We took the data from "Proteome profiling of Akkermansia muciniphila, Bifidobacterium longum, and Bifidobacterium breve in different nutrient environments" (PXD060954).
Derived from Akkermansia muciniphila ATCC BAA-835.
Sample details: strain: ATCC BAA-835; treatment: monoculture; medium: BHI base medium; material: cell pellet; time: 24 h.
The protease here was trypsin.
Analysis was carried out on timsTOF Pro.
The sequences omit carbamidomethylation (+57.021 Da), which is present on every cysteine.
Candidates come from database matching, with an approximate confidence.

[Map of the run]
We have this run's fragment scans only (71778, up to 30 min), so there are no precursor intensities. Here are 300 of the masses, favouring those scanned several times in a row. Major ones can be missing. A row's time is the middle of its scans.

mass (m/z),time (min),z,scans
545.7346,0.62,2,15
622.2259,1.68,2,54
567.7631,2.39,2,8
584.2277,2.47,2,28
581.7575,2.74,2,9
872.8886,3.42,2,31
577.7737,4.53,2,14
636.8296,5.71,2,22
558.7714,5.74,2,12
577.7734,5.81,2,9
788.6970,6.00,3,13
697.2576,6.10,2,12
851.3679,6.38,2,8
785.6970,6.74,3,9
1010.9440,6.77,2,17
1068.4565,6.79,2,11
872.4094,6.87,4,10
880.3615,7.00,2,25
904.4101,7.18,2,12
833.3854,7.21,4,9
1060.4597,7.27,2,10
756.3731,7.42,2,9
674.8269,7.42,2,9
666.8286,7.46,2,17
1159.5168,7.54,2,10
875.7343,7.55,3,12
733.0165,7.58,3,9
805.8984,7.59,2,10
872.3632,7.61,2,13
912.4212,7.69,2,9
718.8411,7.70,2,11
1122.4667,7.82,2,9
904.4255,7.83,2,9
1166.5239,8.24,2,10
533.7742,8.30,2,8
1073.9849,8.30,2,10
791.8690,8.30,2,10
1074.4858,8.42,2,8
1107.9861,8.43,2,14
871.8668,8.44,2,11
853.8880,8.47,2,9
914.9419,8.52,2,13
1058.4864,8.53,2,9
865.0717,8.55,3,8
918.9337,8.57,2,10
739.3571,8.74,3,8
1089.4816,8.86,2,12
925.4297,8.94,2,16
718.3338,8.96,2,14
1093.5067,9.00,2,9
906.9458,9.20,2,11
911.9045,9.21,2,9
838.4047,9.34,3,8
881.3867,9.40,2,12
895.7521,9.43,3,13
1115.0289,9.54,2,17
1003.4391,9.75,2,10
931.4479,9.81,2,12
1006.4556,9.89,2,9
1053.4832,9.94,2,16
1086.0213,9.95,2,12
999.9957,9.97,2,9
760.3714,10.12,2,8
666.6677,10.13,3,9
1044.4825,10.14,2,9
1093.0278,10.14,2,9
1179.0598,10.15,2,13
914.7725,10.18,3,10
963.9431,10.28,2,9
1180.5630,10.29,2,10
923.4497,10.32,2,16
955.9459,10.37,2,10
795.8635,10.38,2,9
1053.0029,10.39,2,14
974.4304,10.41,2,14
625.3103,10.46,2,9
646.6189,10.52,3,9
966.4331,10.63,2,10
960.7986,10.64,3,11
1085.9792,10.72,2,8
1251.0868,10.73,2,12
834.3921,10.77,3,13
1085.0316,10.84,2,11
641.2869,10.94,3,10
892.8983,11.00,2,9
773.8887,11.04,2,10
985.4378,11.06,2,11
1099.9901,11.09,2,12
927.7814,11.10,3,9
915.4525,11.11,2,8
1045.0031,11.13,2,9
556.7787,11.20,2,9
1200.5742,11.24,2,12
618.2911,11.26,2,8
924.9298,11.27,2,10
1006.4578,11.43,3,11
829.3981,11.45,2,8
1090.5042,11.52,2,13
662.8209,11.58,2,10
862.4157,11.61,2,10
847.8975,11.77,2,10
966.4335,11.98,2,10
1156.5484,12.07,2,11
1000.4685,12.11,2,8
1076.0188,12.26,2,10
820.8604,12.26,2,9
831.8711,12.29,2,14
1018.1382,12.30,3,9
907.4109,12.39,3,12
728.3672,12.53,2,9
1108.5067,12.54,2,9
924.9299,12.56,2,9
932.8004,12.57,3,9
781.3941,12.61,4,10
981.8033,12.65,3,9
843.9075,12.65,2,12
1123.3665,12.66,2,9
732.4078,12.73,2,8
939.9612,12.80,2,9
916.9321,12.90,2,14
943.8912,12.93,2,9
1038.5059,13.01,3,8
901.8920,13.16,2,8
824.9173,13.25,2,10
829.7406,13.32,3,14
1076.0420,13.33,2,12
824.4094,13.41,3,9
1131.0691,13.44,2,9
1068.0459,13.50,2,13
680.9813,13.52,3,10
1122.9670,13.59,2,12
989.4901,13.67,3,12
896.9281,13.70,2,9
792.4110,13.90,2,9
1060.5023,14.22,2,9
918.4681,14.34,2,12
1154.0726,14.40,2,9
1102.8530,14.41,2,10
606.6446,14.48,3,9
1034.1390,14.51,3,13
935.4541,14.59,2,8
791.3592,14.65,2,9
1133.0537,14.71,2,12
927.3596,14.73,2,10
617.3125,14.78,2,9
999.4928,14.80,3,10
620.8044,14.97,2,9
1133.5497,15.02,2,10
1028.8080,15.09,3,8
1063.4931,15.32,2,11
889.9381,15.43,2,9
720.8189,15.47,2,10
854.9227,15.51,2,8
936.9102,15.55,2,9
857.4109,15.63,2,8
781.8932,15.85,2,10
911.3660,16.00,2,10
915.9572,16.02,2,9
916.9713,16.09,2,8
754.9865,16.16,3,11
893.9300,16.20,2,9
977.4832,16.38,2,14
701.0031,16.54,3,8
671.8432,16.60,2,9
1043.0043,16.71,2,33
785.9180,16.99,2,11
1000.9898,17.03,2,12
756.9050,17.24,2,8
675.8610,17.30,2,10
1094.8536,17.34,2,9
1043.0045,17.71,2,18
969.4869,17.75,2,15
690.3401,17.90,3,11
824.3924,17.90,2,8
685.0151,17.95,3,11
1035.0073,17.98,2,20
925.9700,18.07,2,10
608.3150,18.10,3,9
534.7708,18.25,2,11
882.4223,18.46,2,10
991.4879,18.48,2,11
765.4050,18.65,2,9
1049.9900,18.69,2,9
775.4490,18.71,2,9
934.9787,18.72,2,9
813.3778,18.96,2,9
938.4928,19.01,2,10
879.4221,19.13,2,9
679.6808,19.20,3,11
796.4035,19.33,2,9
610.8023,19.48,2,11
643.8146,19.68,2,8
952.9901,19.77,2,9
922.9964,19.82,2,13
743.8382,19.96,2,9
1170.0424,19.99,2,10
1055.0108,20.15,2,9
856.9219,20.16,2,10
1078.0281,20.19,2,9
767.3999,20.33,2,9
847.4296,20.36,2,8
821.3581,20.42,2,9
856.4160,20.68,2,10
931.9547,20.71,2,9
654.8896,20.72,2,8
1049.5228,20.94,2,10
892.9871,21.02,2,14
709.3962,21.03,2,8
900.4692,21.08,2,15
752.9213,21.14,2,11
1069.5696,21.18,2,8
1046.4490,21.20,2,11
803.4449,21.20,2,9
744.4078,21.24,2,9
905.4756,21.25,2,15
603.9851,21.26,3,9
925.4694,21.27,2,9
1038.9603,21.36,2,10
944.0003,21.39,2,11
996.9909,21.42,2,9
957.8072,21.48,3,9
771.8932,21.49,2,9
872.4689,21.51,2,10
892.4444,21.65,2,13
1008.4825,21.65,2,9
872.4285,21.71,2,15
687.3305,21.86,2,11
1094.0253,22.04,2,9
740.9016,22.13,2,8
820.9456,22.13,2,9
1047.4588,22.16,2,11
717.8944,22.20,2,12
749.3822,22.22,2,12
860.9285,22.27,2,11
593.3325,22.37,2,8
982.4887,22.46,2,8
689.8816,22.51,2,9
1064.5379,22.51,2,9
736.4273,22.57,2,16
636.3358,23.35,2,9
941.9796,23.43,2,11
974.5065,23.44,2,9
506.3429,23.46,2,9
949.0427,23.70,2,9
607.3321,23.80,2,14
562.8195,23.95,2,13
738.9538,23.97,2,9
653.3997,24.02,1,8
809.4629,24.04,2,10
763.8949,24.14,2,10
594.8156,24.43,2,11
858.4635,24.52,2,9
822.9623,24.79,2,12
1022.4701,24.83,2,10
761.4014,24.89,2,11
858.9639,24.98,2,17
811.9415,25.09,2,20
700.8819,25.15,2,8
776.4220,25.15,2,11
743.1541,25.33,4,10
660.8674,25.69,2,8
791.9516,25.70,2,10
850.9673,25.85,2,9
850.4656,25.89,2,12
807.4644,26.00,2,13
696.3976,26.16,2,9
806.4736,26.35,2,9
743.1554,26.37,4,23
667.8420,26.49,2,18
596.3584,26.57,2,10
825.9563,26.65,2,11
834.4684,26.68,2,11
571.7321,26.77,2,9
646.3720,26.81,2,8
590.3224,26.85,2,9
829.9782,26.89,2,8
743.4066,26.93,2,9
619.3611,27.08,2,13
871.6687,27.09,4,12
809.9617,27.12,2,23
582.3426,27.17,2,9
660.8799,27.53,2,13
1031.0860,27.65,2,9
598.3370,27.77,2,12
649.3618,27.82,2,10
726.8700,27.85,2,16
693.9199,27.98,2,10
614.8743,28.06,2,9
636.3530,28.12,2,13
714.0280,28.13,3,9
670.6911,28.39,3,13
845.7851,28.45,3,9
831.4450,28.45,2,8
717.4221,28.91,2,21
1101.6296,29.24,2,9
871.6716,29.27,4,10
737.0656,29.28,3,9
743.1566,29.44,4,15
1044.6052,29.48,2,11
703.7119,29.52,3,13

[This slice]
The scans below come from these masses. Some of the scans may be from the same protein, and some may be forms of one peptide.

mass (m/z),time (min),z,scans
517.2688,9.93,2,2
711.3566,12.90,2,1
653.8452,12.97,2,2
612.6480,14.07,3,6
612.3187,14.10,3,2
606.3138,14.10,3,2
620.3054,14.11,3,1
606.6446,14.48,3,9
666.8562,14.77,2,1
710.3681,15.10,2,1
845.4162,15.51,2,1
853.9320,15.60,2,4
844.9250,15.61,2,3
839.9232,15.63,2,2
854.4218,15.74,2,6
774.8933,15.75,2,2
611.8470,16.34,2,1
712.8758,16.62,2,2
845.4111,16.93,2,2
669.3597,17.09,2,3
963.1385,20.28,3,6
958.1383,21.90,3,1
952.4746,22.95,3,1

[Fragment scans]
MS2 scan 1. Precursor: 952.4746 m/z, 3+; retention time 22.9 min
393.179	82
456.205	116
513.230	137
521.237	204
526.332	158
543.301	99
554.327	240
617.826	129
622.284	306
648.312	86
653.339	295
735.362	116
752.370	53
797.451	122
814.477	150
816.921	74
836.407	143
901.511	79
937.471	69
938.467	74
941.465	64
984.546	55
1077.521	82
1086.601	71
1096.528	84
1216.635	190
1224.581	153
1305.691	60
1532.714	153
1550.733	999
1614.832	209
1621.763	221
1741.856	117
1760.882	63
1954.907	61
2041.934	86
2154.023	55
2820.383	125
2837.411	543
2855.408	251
Possible identities:
#1 LLNNVFLSTTMAPGTAEGTTTITQDMK	almost certain
Source protein: Outer membrane autotransporter barrel domain protein (Amuc_0687, B2UPY9)
Labelled peaks:
393.179	y3
456.205	internal PGTAE
513.230	internal PGTAEG
521.237	y4
526.332	a5
554.327	b5
622.284	y5
648.312	y12++
735.362	y6
797.451	b7-NH3
814.477	b7
836.407	y7
901.511	b8
937.471	y8
938.467	y8 iso1
984.546	b9-H2O
1077.521	y10-H2O
1216.635	b11-H2O
1224.581	y11
1305.691	b12
1532.714	y15-H2O
1550.733	y15
1614.832	b16-NH3
1621.763	y16
1760.882	b17
1954.907	y19
2041.934	y20
2855.408	parent

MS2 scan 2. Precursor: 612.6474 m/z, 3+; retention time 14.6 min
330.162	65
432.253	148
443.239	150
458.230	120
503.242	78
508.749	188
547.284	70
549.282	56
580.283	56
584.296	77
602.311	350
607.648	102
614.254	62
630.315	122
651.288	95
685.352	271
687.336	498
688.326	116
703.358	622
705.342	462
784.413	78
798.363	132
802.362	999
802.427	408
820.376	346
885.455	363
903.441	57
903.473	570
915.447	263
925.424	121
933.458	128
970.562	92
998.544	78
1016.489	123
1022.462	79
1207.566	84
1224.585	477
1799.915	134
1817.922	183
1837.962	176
Possible identities:
#1 KGTESVTVTLN[+0.9840]GTDISGR	about even
Source protein: Outer membrane autotransporter barrel domain protein (Amuc_0687, B2UPY9), if the peptide is right
Labelled peaks:
330.162	internal TLN[+0.9840]
432.253	y4
443.239	b9-H2O++
458.230	y9-H2O++
503.242	b5
508.749	y10-H2O++
547.284	y5
584.296	b6-H2O
602.311	b6
630.315	y6-H2O
685.352	b7-H2O
687.336	y7-H2O
688.326	y7-NH3
703.358	b7
705.342	y7
784.413	b8-H2O
802.362	y8-H2O
802.427	b8
820.376	y8
885.455	b9-H2O
903.473	b9
915.447	y9-H2O
933.458	y9
998.544	b10-H2O
1016.489	y10-H2O

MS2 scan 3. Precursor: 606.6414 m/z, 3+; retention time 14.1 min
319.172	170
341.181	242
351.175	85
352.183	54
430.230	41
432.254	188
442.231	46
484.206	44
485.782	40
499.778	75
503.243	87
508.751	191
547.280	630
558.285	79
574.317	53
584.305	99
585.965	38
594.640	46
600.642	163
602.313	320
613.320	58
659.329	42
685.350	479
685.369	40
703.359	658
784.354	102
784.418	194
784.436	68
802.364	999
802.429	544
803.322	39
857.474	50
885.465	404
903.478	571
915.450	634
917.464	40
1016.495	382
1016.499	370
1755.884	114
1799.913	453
Possible identities:
#1 KGTESVTVTLN[-17.0265]GTDISGR	more likely than not
Source protein: Outer membrane autotransporter barrel domain protein (Amuc_0687, B2UPY9), if the peptide is right
Labelled peaks:
319.172	y3
352.183	b7++
432.254	y4
499.778	b10-H2O++
503.243	b5
508.751	y10++
547.280	y5
558.285	y11++
574.317	a6
584.305	b6-H2O
600.642	parent-H2O+++
602.313	b6
685.350	b7-H2O
703.359	b7
784.354	y8-H2O
784.418	b8-H2O
802.364	y8
802.429	b8
885.465	b9-H2O
903.478	b9
915.450	y9
1016.499	y10

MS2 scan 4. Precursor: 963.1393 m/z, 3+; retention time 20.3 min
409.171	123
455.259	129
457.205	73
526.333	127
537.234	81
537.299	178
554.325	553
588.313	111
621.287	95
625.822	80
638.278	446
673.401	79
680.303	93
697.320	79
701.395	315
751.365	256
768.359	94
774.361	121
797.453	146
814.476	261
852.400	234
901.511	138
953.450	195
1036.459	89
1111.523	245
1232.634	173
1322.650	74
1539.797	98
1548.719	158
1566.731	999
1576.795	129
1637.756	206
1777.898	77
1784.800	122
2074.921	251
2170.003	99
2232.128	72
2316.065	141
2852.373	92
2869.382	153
Against scan 1, this peptide measures about 31.99 Da heavier. Recurring here: scan 1's b5, b7 and b8.
Possible identities:
#1 LLNNVFLSTTM[+15.9949]APGTAEGTTTITQDM[+15.9949]K	almost certain
Source protein: Outer membrane autotransporter barrel domain protein (Amuc_0687, B2UPY9)
Labelled peaks:
409.171	y3
455.259	b4
526.333	a5
537.234	y4
537.299	b5-NH3
554.325	b5
638.278	y5
673.401	a6
701.395	b6
751.365	y6
797.453	b7-NH3
814.476	b7
852.400	y7
901.511	b8
953.450	y8
1111.523	y10
1232.634	b11-H2O
1548.719	y15-H2O
1566.731	y15
1576.795	b15
1637.756	y16
1784.800	y17
2170.003	y21-NH3
2232.128	b22-H2O
2316.065	y22-H2O

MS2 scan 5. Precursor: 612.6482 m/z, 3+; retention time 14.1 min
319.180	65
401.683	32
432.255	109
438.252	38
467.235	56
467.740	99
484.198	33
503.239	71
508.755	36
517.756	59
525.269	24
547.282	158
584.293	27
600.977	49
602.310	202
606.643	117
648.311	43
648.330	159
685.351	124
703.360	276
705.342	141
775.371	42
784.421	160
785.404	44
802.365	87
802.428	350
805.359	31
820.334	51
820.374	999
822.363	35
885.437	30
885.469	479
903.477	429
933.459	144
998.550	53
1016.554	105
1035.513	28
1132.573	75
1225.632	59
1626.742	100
Possible identities:
#1 KGTESVTVTLN[+0.9840]GTDISGR	almost certain
Source protein: Outer membrane autotransporter barrel domain protein (Amuc_0687, B2UPY9)
Labelled peaks:
401.683	y8-H2O++
432.255	y4
467.235	y9++
503.239	b5
508.755	y10-H2O++
517.756	y10++
547.282	y5
584.293	b6-H2O
602.310	b6
606.643	parent-H2O+++
648.330	y6
685.351	b7-H2O
703.360	b7
705.342	y7
784.421	b8-H2O
785.404	b8-NH3
802.365	y8-H2O
802.428	b8
820.374	y8
885.469	b9-H2O
903.477	b9
933.459	y9
998.550	b10-H2O
1016.554	b10

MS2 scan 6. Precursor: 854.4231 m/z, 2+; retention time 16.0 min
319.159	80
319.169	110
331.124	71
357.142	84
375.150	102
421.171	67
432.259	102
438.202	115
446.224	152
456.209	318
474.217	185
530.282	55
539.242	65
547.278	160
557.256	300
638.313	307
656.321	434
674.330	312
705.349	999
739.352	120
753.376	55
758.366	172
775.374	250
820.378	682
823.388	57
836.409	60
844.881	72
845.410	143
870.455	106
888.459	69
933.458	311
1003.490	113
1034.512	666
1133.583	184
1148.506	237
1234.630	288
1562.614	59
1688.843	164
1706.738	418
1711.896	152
Against scan 5, this peptide measures about 128.09 Da lighter. Shared peaks include that scan's y4, y5, y7, y8 and y9. Moved by the same mass: that scan's b5 to 375.150 (b4 here), b6 to 474.217 (b5 here), b8 to 674.330 (b7 here), b9 to 775.374 (b8 here), b10 to 888.459 (b9 here).
Possible identities:
#1 GTESVTVTLN[+0.9840]GTDISGR	almost certain
Source protein: Outer membrane autotransporter barrel domain protein (Amuc_0687, B2UPY9)
Labelled peaks:
319.169	y3
357.142	b4-H2O
375.150	b4
432.259	y4
446.224	a5
456.209	b5-H2O
474.217	b5
547.278	y5
557.256	b6-H2O
656.321	b7-H2O
674.330	b7
705.349	y7
775.374	b8
820.378	y8
845.410	parent-H2O++
870.455	b9-H2O
888.459	b9
933.458	y9
1003.490	b10
1034.512	y10
1133.583	y11
1234.630	y12

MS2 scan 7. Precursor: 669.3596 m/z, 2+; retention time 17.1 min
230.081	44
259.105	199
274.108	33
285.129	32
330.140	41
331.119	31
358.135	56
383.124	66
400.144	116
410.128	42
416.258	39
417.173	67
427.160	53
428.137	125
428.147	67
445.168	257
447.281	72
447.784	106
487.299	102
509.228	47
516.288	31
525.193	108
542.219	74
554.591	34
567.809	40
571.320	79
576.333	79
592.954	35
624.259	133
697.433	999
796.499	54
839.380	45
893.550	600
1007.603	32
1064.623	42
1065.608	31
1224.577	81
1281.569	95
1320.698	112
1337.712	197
Possible identities:
#1 DASGNPVPLAQLR	almost certain
Source protein: Outer membrane autotransporter barrel domain protein (Amuc_0687, B2UPY9)
Labelled peaks:
259.105	internal SGN
274.108	b3
330.140	internal ASGN
331.119	b4
416.258	y3
417.173	a5
427.160	b5-H2O
428.137	b5-NH3
445.168	b5
447.281	y8++
487.299	y4
525.193	b6-NH3
542.219	b6
567.809	y11-NH3++
576.333	y11++
624.259	b7-NH3
697.433	y6
796.499	y7
893.550	y8
1007.603	y9
1064.623	y10
1337.712	parent

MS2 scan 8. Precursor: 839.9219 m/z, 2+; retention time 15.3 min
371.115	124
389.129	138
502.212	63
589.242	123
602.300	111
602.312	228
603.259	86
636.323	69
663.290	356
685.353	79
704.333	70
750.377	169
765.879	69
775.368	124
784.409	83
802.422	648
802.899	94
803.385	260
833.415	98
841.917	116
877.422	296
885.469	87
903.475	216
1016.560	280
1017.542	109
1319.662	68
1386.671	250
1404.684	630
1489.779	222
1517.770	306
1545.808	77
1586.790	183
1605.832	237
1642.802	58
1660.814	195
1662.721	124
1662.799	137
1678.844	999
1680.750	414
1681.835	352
Relative to scan 5, the neutral mass is about 157.09 Da lighter. The peaks in common include scan 5's b6, b8, b9 and b10. Moved by the same mass: scan 5's y8 to 663.290 (y7 here).
Possible identities:
#1 KGTESVTVTLNGTDISG	highly likely
Source protein: Outer membrane autotransporter barrel domain protein (Amuc_0687, B2UPY9)
Labelled peaks:
602.312	b6
636.323	b13-NH3++
663.290	y7
685.353	b7-H2O
750.377	b15-NH3++
784.409	b8-H2O
802.422	b8
877.422	y9
885.469	b9-H2O
903.475	b9
1016.560	b10
1386.671	b14-NH3
1586.790	b16-NH3
1678.844	parent

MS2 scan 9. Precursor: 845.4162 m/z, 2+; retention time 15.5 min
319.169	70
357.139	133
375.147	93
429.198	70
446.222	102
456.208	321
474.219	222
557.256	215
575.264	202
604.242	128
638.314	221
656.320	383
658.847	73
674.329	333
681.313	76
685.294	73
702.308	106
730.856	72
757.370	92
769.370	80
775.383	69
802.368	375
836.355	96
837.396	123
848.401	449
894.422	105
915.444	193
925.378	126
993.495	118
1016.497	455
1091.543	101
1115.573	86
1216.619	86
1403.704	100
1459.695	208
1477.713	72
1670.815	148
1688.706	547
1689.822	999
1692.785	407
Possible identities:
#1 GTESVTVTLN[-17.0265]GTDISGR	less likely
Source protein: Outer membrane autotransporter barrel domain protein (Amuc_0687, B2UPY9), if the peptide is right
Labelled peaks:
319.169	y3
357.139	b4-H2O
375.147	b4
446.222	a5
456.208	b5-H2O
474.219	b5
557.256	b6-H2O
575.264	b6
656.320	b7-H2O
674.329	b7
757.370	b8-H2O
775.383	b8
802.368	y8
915.444	y9
1016.497	y10
1115.573	y11
1216.619	y12
1689.822	parent

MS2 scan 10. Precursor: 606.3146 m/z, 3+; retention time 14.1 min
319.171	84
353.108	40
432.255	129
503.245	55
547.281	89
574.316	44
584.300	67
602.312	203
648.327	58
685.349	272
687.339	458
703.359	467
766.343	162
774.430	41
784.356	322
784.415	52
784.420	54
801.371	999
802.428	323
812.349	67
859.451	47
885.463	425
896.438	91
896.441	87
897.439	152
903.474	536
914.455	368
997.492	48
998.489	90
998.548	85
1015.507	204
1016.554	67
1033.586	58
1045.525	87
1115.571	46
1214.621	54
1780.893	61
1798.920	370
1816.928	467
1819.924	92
Against scan 5, the neutral mass is about 19.00 Da lighter. Shared peaks include scan 5's b5, b6, b7, b8, b9, b10, y4 and y5.
Possible identities:
#1 KGTESVTVTLNGT[-18.0106]DISGR	more likely than not
Source protein: Outer membrane autotransporter barrel domain protein (Amuc_0687, B2UPY9), if the peptide is right
Labelled peaks:
319.171	y3
432.255	y4
503.245	b5
547.281	y5
574.316	a6
584.300	b6-H2O
602.312	b6
685.349	b7-H2O
687.339	y7
703.359	b7
774.430	a8
784.356	y8-NH3
784.420	b8-H2O
802.428	b8
885.463	b9-H2O
897.439	y9-NH3
903.474	b9
998.489	y10-NH3
998.548	b10-H2O
1015.507	y10
1016.554	b10
1816.928	parent

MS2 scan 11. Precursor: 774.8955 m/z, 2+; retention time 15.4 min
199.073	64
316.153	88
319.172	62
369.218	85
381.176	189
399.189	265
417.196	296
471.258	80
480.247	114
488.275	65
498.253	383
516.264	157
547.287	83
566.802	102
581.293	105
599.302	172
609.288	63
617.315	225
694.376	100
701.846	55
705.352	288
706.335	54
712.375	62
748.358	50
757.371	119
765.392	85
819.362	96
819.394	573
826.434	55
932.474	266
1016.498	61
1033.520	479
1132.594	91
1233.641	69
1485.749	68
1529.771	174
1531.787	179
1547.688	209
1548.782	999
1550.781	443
Against scan 6, this peptide measures about 159.06 Da lighter. Recurring here: scan 6's y3, y5 and y7.
Possible identities:
#1 ESVTVTLNGTDISGR	almost certain
Source protein: Outer membrane autotransporter barrel domain protein (Amuc_0687, B2UPY9)
Labelled peaks:
199.073	b2-H2O
316.153	b3
319.172	y3
399.189	b4-H2O
417.196	b4
498.253	b5-H2O
516.264	b5
547.287	y5
566.802	y11++
599.302	b6-H2O
617.315	b6
705.352	y7
712.375	b7-H2O
819.394	y8
826.434	b8-H2O
932.474	y9
1016.498	y10-NH3
1033.520	y10
1132.594	y11
1233.641	y12
1548.782	parent

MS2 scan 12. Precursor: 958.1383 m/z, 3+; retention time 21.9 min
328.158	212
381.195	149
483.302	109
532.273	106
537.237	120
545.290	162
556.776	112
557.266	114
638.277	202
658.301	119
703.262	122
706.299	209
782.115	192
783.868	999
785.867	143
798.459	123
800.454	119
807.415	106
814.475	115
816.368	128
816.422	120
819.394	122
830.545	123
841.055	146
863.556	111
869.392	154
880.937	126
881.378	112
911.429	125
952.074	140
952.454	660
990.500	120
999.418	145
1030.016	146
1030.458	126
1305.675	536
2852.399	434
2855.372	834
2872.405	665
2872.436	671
Possible identities:
#1 LLNNVFLSTTMAPGTAEGTTTITQDM[+15.9949]K picked at isotope +1	about even
Source protein: Outer membrane autotransporter barrel domain protein (Amuc_0687, B2UPY9), if the peptide is right
Labelled peaks:
328.158	internal NNV
537.237	y4
638.277	y5
783.868	y15++
814.475	b7
819.394	y16++
990.500	y9-CH4SO
1305.675	b12

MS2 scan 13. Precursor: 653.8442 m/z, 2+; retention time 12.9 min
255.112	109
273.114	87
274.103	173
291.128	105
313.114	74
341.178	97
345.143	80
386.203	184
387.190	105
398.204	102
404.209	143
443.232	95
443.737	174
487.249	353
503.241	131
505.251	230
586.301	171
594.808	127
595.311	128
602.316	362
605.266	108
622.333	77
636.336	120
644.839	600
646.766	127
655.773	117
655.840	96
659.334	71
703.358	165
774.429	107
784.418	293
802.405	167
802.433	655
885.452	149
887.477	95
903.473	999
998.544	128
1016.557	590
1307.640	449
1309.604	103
Relative to scan 8, the neutral mass is about 372.16 Da lighter. Recurring here: that scan's b6, b8, b9 and b10. Shifted by that mass: that scan's y7 to 291.128 (y3 here).
Possible identities:
#1 KGTESVTVTLNGT	almost certain
Source protein: Outer membrane autotransporter barrel domain protein (Amuc_0687, B2UPY9)
Labelled peaks:
273.114	y3-H2O
274.103	y3-NH3
291.128	y3
386.203	y4-H2O
387.190	y4-NH3
398.204	b4-H2O
404.209	y4
443.232	b9-H2O++
487.249	y5-H2O
503.241	b5
505.251	y5
602.316	b6
644.839	parent-H2O++
703.358	b7
774.429	a8
784.418	b8-H2O
802.433	b8
885.452	b9-H2O
903.473	b9
998.544	b10-H2O
1016.557	b10

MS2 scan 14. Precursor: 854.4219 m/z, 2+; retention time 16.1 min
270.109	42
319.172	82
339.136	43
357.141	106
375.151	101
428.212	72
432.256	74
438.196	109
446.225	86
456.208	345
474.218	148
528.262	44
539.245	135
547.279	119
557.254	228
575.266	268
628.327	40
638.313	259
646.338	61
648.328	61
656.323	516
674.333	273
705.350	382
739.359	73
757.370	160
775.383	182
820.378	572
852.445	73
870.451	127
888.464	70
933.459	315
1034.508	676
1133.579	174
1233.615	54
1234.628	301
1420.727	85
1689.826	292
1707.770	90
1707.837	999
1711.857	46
The same precursor as scan 6 and at about the same time. Recurring here: that scan's y4, y5, y7, y8, y9, y10, y11 and y12.
Possible identities:
#1 GTESVTVTLN[+0.9840]GTDISGR	almost certain
Source protein: Outer membrane autotransporter barrel domain protein (Amuc_0687, B2UPY9)
Labelled peaks:
270.109	b3-H2O
319.172	y3
357.141	b4-H2O
375.151	b4
432.256	y4
446.225	a5
456.208	b5-H2O
474.218	b5
547.279	y5
557.254	b6-H2O
575.266	b6
646.338	a7
648.328	y6
656.323	b7-H2O
674.333	b7
705.350	y7
757.370	b8-H2O
775.383	b8
820.378	y8
870.451	b9-H2O
888.464	b9
933.459	y9
1034.508	y10
1133.579	y11
1234.628	y12
1420.727	y14
1707.837	parent

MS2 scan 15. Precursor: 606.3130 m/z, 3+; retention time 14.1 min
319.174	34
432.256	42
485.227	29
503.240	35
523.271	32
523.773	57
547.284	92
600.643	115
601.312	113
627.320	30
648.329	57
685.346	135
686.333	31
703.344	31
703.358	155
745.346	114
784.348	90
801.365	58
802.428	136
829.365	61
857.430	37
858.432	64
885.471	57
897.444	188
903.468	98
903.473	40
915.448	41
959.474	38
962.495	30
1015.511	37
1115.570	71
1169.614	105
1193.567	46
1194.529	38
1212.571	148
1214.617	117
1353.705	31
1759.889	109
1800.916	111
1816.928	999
Possible identities: unidentified

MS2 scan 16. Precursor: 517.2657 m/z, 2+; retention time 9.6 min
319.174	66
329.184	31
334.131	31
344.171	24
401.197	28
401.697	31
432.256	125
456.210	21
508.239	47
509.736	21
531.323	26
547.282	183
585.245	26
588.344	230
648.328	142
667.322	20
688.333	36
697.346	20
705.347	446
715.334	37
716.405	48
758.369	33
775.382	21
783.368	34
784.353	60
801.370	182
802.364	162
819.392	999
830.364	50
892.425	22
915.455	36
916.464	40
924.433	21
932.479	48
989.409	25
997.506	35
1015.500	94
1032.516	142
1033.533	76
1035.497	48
Relative to scan 11, this peptide measures about 515.26 Da lighter. The peaks in common include scan 11's y3, y5, y7, y8 and y9.
Possible identities:
#1 TLNGTDISGR	almost certain
Source protein: Outer membrane autotransporter barrel domain protein (Amuc_0687, B2UPY9)
Labelled peaks:
319.174	y3
329.184	b3
344.171	y7-H2O++
401.197	y8-H2O++
432.256	y4
547.282	y5
585.245	b6-NH3
648.328	y6
688.333	y7-NH3
697.346	b7-H2O
705.347	y7
801.370	y8-H2O
802.364	y8-NH3
819.392	y8
915.455	y9-NH3
916.464	y9-NH3 iso1
932.479	y9

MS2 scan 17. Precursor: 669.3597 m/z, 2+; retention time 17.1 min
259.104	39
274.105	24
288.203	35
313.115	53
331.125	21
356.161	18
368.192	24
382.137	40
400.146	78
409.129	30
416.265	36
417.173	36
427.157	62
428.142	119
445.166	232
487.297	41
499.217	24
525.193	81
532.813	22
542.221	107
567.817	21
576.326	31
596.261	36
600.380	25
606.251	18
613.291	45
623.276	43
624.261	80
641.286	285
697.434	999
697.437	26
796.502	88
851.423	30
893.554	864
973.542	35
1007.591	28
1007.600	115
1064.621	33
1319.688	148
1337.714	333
Same precursor as scan 7 and at about the same time. The peaks in common include scan 7's y3, y4, y6, y7, y8, y9, y10 and y11++.
Possible identities:
#1 DASGNPVPLAQLR	almost certain
Source protein: Outer membrane autotransporter barrel domain protein (Amuc_0687, B2UPY9)
Labelled peaks:
259.104	internal SGN
274.105	b3
288.203	y2
313.115	b4-H2O
331.125	b4
368.192	internal GNPV
416.265	y3
417.173	a5
427.157	b5-H2O
428.142	b5-NH3
445.166	b5
487.297	y4
525.193	b6-NH3
532.813	y10++
542.221	b6
567.817	y11-NH3++
576.326	y11++
600.380	y5
613.291	a7
623.276	b7-H2O
624.261	b7-NH3
641.286	b7
697.437	y6
796.502	y7
851.423	b9
893.554	y8
1007.600	y9
1064.621	y10
1337.714	parent

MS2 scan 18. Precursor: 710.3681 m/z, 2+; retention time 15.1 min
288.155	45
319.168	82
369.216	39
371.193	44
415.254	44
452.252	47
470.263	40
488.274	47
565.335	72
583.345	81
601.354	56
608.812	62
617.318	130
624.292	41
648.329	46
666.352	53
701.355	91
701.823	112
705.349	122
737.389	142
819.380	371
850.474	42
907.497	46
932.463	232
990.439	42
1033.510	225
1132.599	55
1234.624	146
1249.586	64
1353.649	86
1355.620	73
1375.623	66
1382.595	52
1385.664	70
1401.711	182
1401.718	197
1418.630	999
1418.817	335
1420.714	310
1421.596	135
Compared with scan 11, this peptide measures about 129.05 Da lighter. Recurring here: scan 11's y3, y7, y8, y9, y10 and y11.
Possible identities:
#1 SVTVTLNGTDISGR	highly likely
Source protein: Outer membrane autotransporter barrel domain protein (Amuc_0687, B2UPY9)
Labelled peaks:
288.155	b3
319.168	y3
369.216	b4-H2O
415.254	internal TVTL
470.263	b5-H2O
488.274	b5
583.345	b6-H2O
601.354	b6
608.812	y12-NH3++
617.318	y12++
648.329	y6
701.355	parent-H2O++
705.349	y7
819.380	y8
932.463	y9
1033.510	y10
1132.599	y11

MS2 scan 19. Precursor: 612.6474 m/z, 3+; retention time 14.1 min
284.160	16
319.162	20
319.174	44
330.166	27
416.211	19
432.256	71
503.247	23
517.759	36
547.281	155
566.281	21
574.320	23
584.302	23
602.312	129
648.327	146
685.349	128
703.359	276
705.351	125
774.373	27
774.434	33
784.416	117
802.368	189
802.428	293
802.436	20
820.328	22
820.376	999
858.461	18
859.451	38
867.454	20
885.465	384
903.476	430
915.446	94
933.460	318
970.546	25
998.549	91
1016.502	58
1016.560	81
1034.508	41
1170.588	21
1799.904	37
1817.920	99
The same precursor as scan 5 and at about the same time. The peaks in common include scan 5's b10, y4, y5, y6, y7, y8, y9 and y10++.
Possible identities:
#1 KGTESVTVTLN[+0.9840]GTDISGR	almost certain
Source protein: Outer membrane autotransporter barrel domain protein (Amuc_0687, B2UPY9)
Labelled peaks:
319.174	y3
330.166	internal TLN[+0.9840]
416.211	b4
432.256	y4
503.247	b5
517.759	y10++
547.281	y5
574.320	a6
584.302	b6-H2O
602.312	b6
648.327	y6
685.349	b7-H2O
703.359	b7
705.351	y7
774.434	a8
784.416	b8-H2O
802.368	y8-H2O
802.428	b8
820.376	y8
885.465	b9-H2O
903.476	b9
915.446	y9-H2O
933.460	y9
998.549	b10-H2O
1016.502	y10-H2O
1016.560	b10
1034.508	y10
1170.588	b12-H2O

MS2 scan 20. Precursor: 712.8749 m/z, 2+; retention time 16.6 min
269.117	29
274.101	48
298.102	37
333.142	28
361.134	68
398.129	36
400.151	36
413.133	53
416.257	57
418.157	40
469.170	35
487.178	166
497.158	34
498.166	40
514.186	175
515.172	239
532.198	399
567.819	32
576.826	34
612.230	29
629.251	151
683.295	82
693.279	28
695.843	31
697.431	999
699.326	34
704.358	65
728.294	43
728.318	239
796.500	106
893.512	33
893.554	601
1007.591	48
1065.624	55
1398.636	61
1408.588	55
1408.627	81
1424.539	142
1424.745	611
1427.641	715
Compared with scan 17, this peptide measures about 87.03 Da heavier. The peaks in common include that scan's y3, y6, y7, y8 and y9. Moved by the same mass: that scan's b3 to 361.134 (b4 here), b4 to 418.157 (b5 here), b5 to 532.198 (b6 here), b6 to 629.251 (b7 here), b7 to 728.318 (b8 here).
Possible identities:
#1 SDASGNPVPLAQLR	almost certain
Source protein: Outer membrane autotransporter barrel domain protein (Amuc_0687, B2UPY9)
Labelled peaks:
274.101	b3
333.142	a4
361.134	b4
416.257	y3
418.157	b5
514.186	b6-H2O
515.172	b6-NH3
532.198	b6
567.819	y11-NH3++
612.230	b7-NH3
629.251	b7
697.431	y6
704.358	parent-NH3++
728.318	b8
796.500	y7
893.554	y8
1007.591	y9
1424.745	parent

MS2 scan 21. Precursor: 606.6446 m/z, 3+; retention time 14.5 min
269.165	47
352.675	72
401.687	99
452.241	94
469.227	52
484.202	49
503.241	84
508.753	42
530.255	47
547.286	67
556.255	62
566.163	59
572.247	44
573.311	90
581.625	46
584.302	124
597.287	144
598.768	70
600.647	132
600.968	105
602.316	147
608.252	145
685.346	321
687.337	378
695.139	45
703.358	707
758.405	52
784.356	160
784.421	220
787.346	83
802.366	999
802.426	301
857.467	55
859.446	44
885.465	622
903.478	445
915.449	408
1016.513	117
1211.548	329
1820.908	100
Possible identities:
#1 KGTESVTVTLN[-17.0265]GTDISGR	about even
Source protein: Outer membrane autotransporter barrel domain protein (Amuc_0687, B2UPY9), if the peptide is right
Labelled peaks:
269.165	b3-H2O
401.687	y8++
452.241	b9++
503.241	b5
508.753	y10++
530.255	y5-NH3
547.286	y5
584.302	b6-H2O
600.647	parent-H2O+++
600.968	parent-NH3+++
602.316	b6
685.346	b7-H2O
687.337	y7-H2O
703.358	b7
784.356	y8-H2O
784.421	b8-H2O
802.366	y8
802.426	b8
885.465	b9-H2O
903.478	b9
915.449	y9
1016.513	y10

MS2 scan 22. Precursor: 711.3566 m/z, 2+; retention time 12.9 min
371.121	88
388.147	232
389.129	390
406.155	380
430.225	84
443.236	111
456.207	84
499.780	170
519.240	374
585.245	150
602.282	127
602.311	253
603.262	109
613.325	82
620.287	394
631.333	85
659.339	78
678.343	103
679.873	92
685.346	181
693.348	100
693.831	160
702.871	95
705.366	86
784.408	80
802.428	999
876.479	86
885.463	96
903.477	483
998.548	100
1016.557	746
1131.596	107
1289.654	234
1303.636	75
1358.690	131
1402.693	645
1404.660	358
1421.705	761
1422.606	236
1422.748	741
Relative to scan 13, this peptide measures about 115.02 Da heavier. The peaks in common include scan 13's b6, b8, b9 and b10. Moved by the same mass: that scan's y3 to 406.155 (y4 here), y4 to 519.240 (y5 here), y5 to 620.287 (y6 here).
Possible identities:
#1 KGTESVTVTLNGTD	highly likely
Source protein: Outer membrane autotransporter barrel domain protein (Amuc_0687, B2UPY9)
Labelled peaks:
388.147	y4-H2O
389.129	y4-NH3
406.155	y4
443.236	b9-H2O++
499.780	b10-H2O++
519.240	y5
602.282	y6-H2O
602.311	b6
603.262	y6-NH3
620.287	y6
685.346	b7-H2O
802.428	b8
885.463	b9-H2O
903.477	b9
998.548	b10-H2O
1016.557	b10
1421.705	parent

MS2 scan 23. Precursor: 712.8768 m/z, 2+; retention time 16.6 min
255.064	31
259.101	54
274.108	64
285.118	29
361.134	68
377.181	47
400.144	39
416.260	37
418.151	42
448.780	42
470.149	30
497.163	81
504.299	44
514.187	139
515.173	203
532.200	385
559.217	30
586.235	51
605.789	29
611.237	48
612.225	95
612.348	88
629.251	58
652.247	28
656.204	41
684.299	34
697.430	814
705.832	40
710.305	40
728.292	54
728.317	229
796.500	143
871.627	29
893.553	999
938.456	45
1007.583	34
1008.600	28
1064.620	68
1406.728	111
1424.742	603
Same precursor as scan 20 and at about the same time. The peaks in common include scan 20's b6, b7, b8, y3, y6, y7, y8 and y9.
Possible identities:
#1 SDASGNPVPLAQLR	almost certain
Source protein: Outer membrane autotransporter barrel domain protein (Amuc_0687, B2UPY9)
Labelled peaks:
259.101	internal SGN
274.108	b3
361.134	b4
400.144	b5-H2O
416.260	y3
418.151	b5
504.299	y9++
514.187	b6-H2O
515.173	b6-NH3
532.200	b6
611.237	b7-H2O
612.225	b7-NH3
629.251	b7
697.430	y6
710.305	b8-H2O
728.317	b8
796.500	y7
893.553	y8
938.456	b10
1007.583	y9
1064.620	y10
1424.742	parent

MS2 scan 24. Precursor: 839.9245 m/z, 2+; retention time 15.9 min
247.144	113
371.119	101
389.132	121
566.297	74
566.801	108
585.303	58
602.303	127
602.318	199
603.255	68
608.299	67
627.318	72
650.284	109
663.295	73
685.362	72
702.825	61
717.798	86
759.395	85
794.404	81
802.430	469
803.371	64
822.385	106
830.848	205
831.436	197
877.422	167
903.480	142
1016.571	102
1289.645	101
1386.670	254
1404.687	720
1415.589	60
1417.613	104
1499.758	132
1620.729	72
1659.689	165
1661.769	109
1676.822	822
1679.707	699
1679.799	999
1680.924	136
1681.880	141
The same precursor as scan 8. Shared peaks include that scan's b6, b8, b9, b10, y7 and y9.
Possible identities:
#1 KGTESVTVTLNGTDISG	highly likely
Source protein: Outer membrane autotransporter barrel domain protein (Amuc_0687, B2UPY9)
Labelled peaks:
585.303	b12-H2O++
602.318	b6
663.295	y7
685.362	b7-H2O
802.430	b8
877.422	y9
903.480	b9
1016.571	b10
1386.670	b14-NH3
1499.758	b15-NH3

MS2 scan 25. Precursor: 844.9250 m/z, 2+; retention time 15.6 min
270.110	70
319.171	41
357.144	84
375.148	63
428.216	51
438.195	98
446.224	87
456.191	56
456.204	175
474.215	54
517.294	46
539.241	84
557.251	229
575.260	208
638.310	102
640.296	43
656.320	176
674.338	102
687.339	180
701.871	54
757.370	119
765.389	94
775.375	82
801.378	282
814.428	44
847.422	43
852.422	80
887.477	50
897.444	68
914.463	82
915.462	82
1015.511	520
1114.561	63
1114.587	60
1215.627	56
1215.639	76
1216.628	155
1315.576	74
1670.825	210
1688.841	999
Against scan 14, this peptide measures about 18.99 Da lighter. Recurring here: scan 14's b4, b5, b6, b7, b8 and y3. Moved by the same mass: scan 14's y8 to 801.378, y9 to 914.463, y10 to 1015.511, y11 to 1114.587, y12 to 1215.627.
Possible identities:
#1 GTESVTVTLNGT[-18.0106]DISGR	about even
#2 GTESVTVTLNGTD[-18.0106]ISGR	less likely
The peaks do not settle the modification site.
Source protein: Outer membrane autotransporter barrel domain protein (Amuc_0687, B2UPY9)
Labelled peaks (best match):
270.110	b3-H2O
319.171	y3
357.144	b4-H2O
375.148	b4
446.224	a5
456.204	b5-H2O
474.215	b5
557.251	b6-H2O
575.260	b6
656.320	b7-H2O
674.338	b7
687.339	y7
757.370	b8-H2O
775.375	b8
801.378	y8
897.444	y9-NH3
914.463	y9
915.462	y9 iso1
1015.511	y10
1114.587	y11
1215.627	y12
1688.841	parent

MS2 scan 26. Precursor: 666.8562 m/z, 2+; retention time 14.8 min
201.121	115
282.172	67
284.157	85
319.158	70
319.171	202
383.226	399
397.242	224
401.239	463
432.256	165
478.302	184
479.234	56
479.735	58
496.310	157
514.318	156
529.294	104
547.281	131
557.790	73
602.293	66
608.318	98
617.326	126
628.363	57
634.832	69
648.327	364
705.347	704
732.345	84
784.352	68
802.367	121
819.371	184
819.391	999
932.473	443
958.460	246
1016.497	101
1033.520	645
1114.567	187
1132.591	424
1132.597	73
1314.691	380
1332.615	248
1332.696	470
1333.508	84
Relative to scan 18, the neutral mass is about 87.02 Da lighter. The peaks in common include that scan's y3, y6, y7, y8, y9, y10, y11 and y12++. Shifted by that mass: that scan's b6 to 514.318 (b5 here).
Possible identities:
#1 VTVTLNGTDISGR	almost certain
Source protein: Outer membrane autotransporter barrel domain protein (Amuc_0687, B2UPY9)
Labelled peaks:
201.121	b2
319.171	y3
383.226	b4-H2O
401.239	b4
432.256	y4
496.310	b5-H2O
514.318	b5
547.281	y5
557.790	y11-H2O++
608.318	y12-H2O++
617.326	y12++
628.363	b6
648.327	y6
705.347	y7
802.367	y8-NH3
819.391	y8
932.473	y9
1016.497	y10-NH3
1033.520	y10
1114.567	y11-H2O
1132.597	y11
1332.696	parent

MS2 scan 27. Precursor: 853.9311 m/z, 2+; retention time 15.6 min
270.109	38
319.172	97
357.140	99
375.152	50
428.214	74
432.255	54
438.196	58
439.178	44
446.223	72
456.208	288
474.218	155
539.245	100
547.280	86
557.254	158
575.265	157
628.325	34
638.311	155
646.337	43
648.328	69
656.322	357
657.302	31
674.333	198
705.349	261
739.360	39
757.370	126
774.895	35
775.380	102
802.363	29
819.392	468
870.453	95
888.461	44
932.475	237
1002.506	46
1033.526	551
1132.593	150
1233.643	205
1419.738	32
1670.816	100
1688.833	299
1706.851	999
Relative to scan 14, this peptide measures about 0.98 Da lighter. The peaks in common include that scan's b7, b8, b9, y3, y4, y5, y6 and y7. Shifted by that mass: that scan's y8 to 819.392, y9 to 932.475, y10 to 1033.526, y11 to 1132.593, y12 to 1233.643.
Possible identities:
#1 GTESVTVTLNGTDISGR	almost certain
Source protein: Outer membrane autotransporter barrel domain protein (Amuc_0687, B2UPY9)
Labelled peaks:
270.109	b3-H2O
319.172	y3
357.140	b4-H2O
375.152	b4
432.255	y4
446.223	a5
456.208	b5-H2O
474.218	b5
547.280	y5
557.254	b6-H2O
575.265	b6
646.337	a7
648.328	y6
656.322	b7-H2O
674.333	b7
705.349	y7
757.370	b8-H2O
774.895	y15++
775.380	b8
802.363	y8-NH3
819.392	y8
870.453	b9-H2O
888.461	b9
932.475	y9
1002.506	b10
1033.526	y10
1132.593	y11
1233.643	y12
1419.738	y14
1706.851	parent

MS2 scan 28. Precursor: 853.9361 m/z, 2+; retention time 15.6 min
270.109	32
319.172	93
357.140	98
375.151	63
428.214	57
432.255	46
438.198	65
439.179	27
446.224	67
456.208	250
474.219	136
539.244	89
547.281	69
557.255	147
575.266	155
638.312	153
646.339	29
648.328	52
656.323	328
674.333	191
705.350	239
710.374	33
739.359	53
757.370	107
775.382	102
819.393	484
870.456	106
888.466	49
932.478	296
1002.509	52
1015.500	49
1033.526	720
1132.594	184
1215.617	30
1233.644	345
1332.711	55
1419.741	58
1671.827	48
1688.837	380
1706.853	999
Same precursor as scan 27 and at about the same time. The peaks in common include that scan's y6, y7, y8, y9, y10, y11, y12 and y14.
Possible identities:
#1 GTESVTVTLNGTDISGR	highly likely
Source protein: Outer membrane autotransporter barrel domain protein (Amuc_0687, B2UPY9)
Labelled peaks:
270.109	b3-H2O
319.172	y3
357.140	b4-H2O
375.151	b4
432.255	y4
446.224	a5
456.208	b5-H2O
474.219	b5
547.281	y5
557.255	b6-H2O
575.266	b6
646.339	a7
648.328	y6
656.323	b7-H2O
674.333	b7
705.350	y7
710.374	y14++
757.370	b8-H2O
775.382	b8
819.393	y8
870.456	b9-H2O
888.466	b9
932.478	y9
1002.509	b10
1033.526	y10
1132.594	y11
1233.644	y12
1332.711	y13
1419.741	y14
1706.853	parent

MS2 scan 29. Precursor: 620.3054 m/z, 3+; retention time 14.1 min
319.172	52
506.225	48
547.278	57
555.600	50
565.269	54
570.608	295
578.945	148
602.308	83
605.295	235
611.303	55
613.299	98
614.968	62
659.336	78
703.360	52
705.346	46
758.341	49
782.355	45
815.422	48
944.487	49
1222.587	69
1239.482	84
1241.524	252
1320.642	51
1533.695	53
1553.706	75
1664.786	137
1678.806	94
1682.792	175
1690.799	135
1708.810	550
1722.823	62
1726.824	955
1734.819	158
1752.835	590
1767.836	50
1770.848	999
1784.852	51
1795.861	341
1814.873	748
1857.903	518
Possible identities: unknown

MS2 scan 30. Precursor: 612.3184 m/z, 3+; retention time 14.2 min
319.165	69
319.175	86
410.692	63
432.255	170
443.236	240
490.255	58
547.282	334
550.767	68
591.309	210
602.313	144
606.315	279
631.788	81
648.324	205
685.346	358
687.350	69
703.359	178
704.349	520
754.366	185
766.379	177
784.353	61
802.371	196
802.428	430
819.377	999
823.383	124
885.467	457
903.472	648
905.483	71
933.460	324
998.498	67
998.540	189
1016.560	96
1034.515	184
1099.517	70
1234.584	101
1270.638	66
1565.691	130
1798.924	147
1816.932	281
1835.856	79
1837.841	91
Relative to scan 19, this peptide measures about 0.99 Da lighter. Shared peaks include that scan's b7, b8, b9, b10, y3, y4, y5 and y6.
Possible identities:
#1 KGTESVTVTLNGTDISGR	almost certain
Source protein: Outer membrane autotransporter barrel domain protein (Amuc_0687, B2UPY9)
Labelled peaks:
319.175	y3
432.255	y4
443.236	b9-H2O++
547.282	y5
602.313	b6
606.315	parent-H2O+++
648.324	y6
685.346	b7-H2O
703.359	b7
766.379	y15-NH3++
802.371	y8-NH3
802.428	b8
885.467	b9-H2O
903.472	b9
998.540	b10-H2O
1016.560	b10

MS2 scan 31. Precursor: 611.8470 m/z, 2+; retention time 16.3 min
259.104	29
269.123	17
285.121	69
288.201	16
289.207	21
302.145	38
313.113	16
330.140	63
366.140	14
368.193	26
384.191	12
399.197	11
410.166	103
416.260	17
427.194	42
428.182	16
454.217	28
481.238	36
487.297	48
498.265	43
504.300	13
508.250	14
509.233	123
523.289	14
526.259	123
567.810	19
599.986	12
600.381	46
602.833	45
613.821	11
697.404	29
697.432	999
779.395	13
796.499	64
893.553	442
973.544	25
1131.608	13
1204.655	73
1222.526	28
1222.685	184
Against scan 7, this peptide measures about 115.03 Da lighter. Recurring here: scan 7's y3, y4, y6, y7 and y8. Shifted by that mass: that scan's b5 to 330.140 (b4 here), b6 to 427.194 (b5 here).
Possible identities:
#1 ASGNPVPLAQLR	almost certain
Source protein: Outer membrane autotransporter barrel domain protein (Amuc_0687, B2UPY9)
Labelled peaks:
259.104	internal SGN
269.123	internal GNP
288.201	y2
302.145	a4
313.113	b4-NH3
330.140	b4
368.193	internal GNPV
399.197	a5
410.166	b5-NH3
416.260	y3
427.194	b5
487.297	y4
498.265	a6
504.300	y9++
508.250	b6-H2O
509.233	b6-NH3
526.259	b6
567.810	y11-NH3++
600.381	y5
697.432	y6
796.499	y7
893.553	y8
1222.685	parent

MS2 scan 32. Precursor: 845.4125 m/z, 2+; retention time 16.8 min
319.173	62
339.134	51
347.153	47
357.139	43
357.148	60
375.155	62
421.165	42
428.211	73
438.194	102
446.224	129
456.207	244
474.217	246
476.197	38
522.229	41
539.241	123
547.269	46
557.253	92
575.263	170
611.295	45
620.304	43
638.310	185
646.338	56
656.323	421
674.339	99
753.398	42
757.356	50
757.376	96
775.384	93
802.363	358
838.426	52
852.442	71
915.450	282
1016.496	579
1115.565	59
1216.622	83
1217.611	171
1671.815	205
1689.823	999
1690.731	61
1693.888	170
Possible identities:
#1 GTESVTVTLN[-17.0265]GTDISGR	less likely
Source protein: Outer membrane autotransporter barrel domain protein (Amuc_0687, B2UPY9), if the peptide is right
Labelled peaks:
319.173	y3
347.153	a4
357.139	b4-H2O
375.155	b4
446.224	a5
456.207	b5-H2O
474.217	b5
547.269	a6
557.253	b6-H2O
575.263	b6
646.338	a7
656.323	b7-H2O
674.339	b7
757.376	b8-H2O
775.384	b8
802.363	y8
915.450	y9
1016.496	y10
1115.565	y11
1216.622	y12
1689.823	parent

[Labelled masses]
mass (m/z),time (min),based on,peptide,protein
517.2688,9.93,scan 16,TLNGTDISGR,Outer membrane autotransporter barrel domain protein (B2UPY9)
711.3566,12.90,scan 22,KGTESVTVTLNGTD,Outer membrane autotransporter barrel domain protein (B2UPY9)
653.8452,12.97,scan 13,KGTESVTVTLNGT,Outer membrane autotransporter barrel domain protein (B2UPY9)
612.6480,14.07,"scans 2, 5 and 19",KGTESVTVTLN[+0.9840]GTDISGR,Outer membrane autotransporter barrel domain protein (B2UPY9)
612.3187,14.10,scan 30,KGTESVTVTLNGTDISGR,Outer membrane autotransporter barrel domain protein (B2UPY9)
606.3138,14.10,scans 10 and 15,KGTESVTVTLNGT[-18.0106]DISGR (uncertain),"Outer membrane autotransporter barrel domain protein (B2UPY9), if the peptide is right"
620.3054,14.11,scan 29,unlabelled,-
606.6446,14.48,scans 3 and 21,KGTESVTVTLN[-17.0265]GTDISGR (uncertain),"Outer membrane autotransporter barrel domain protein (B2UPY9), if the peptide is right"
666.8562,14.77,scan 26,VTVTLNGTDISGR,Outer membrane autotransporter barrel domain protein (B2UPY9)
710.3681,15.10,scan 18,SVTVTLNGTDISGR,Outer membrane autotransporter barrel domain protein (B2UPY9)
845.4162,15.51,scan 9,GTESVTVTLN[-17.0265]GTDISGR (only a guess),"Outer membrane autotransporter barrel domain protein (B2UPY9), if the peptide is right"
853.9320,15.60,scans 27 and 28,GTESVTVTLNGTDISGR,Outer membrane autotransporter barrel domain protein (B2UPY9)
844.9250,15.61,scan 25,GTESVTVTLNGT[-18.0106]DISGR (site uncertain),Outer membrane autotransporter barrel domain protein (B2UPY9)
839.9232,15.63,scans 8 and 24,KGTESVTVTLNGTDISG,Outer membrane autotransporter barrel domain protein (B2UPY9)
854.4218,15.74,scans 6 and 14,GTESVTVTLN[+0.9840]GTDISGR,Outer membrane autotransporter barrel domain protein (B2UPY9)
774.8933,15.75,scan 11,ESVTVTLNGTDISGR,Outer membrane autotransporter barrel domain protein (B2UPY9)
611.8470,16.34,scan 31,ASGNPVPLAQLR,Outer membrane autotransporter barrel domain protein (B2UPY9)
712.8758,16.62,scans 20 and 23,SDASGNPVPLAQLR,Outer membrane autotransporter barrel domain protein (B2UPY9)
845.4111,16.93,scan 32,GTESVTVTLN[-17.0265]GTDISGR (only a guess),"Outer membrane autotransporter barrel domain protein (B2UPY9), if the peptide is right"
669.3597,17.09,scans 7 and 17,DASGNPVPLAQLR,Outer membrane autotransporter barrel domain protein (B2UPY9)
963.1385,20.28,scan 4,LLNNVFLSTTM[+15.9949]APGTAEGTTTITQDM[+15.9949]K,Outer membrane autotransporter barrel domain protein (B2UPY9)
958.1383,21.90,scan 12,LLNNVFLSTTMAPGTAEGTTTITQDM[+15.9949]K picked at isotope +1 (uncertain),"Outer membrane autotransporter barrel domain protein (B2UPY9), if the peptide is right"
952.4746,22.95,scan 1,LLNNVFLSTTMAPGTAEGTTTITQDMK,Outer membrane autotransporter barrel domain protein (B2UPY9)

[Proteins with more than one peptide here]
- Scans 1, 4, 5, 6, 7, 8, 11, 13, 14, 16, 17, 18, 19, 20, 22, 23, 24, 25, 26, 27, 28, 30 and 31: 13 peptides of Outer membrane autotransporter barrel domain protein (Amuc_0687, B2UPY9). These scans cover residues 599-657 of its 1044 residues. Scans 2, 3, 9, 10, 12, 21 and 32 may belong here too.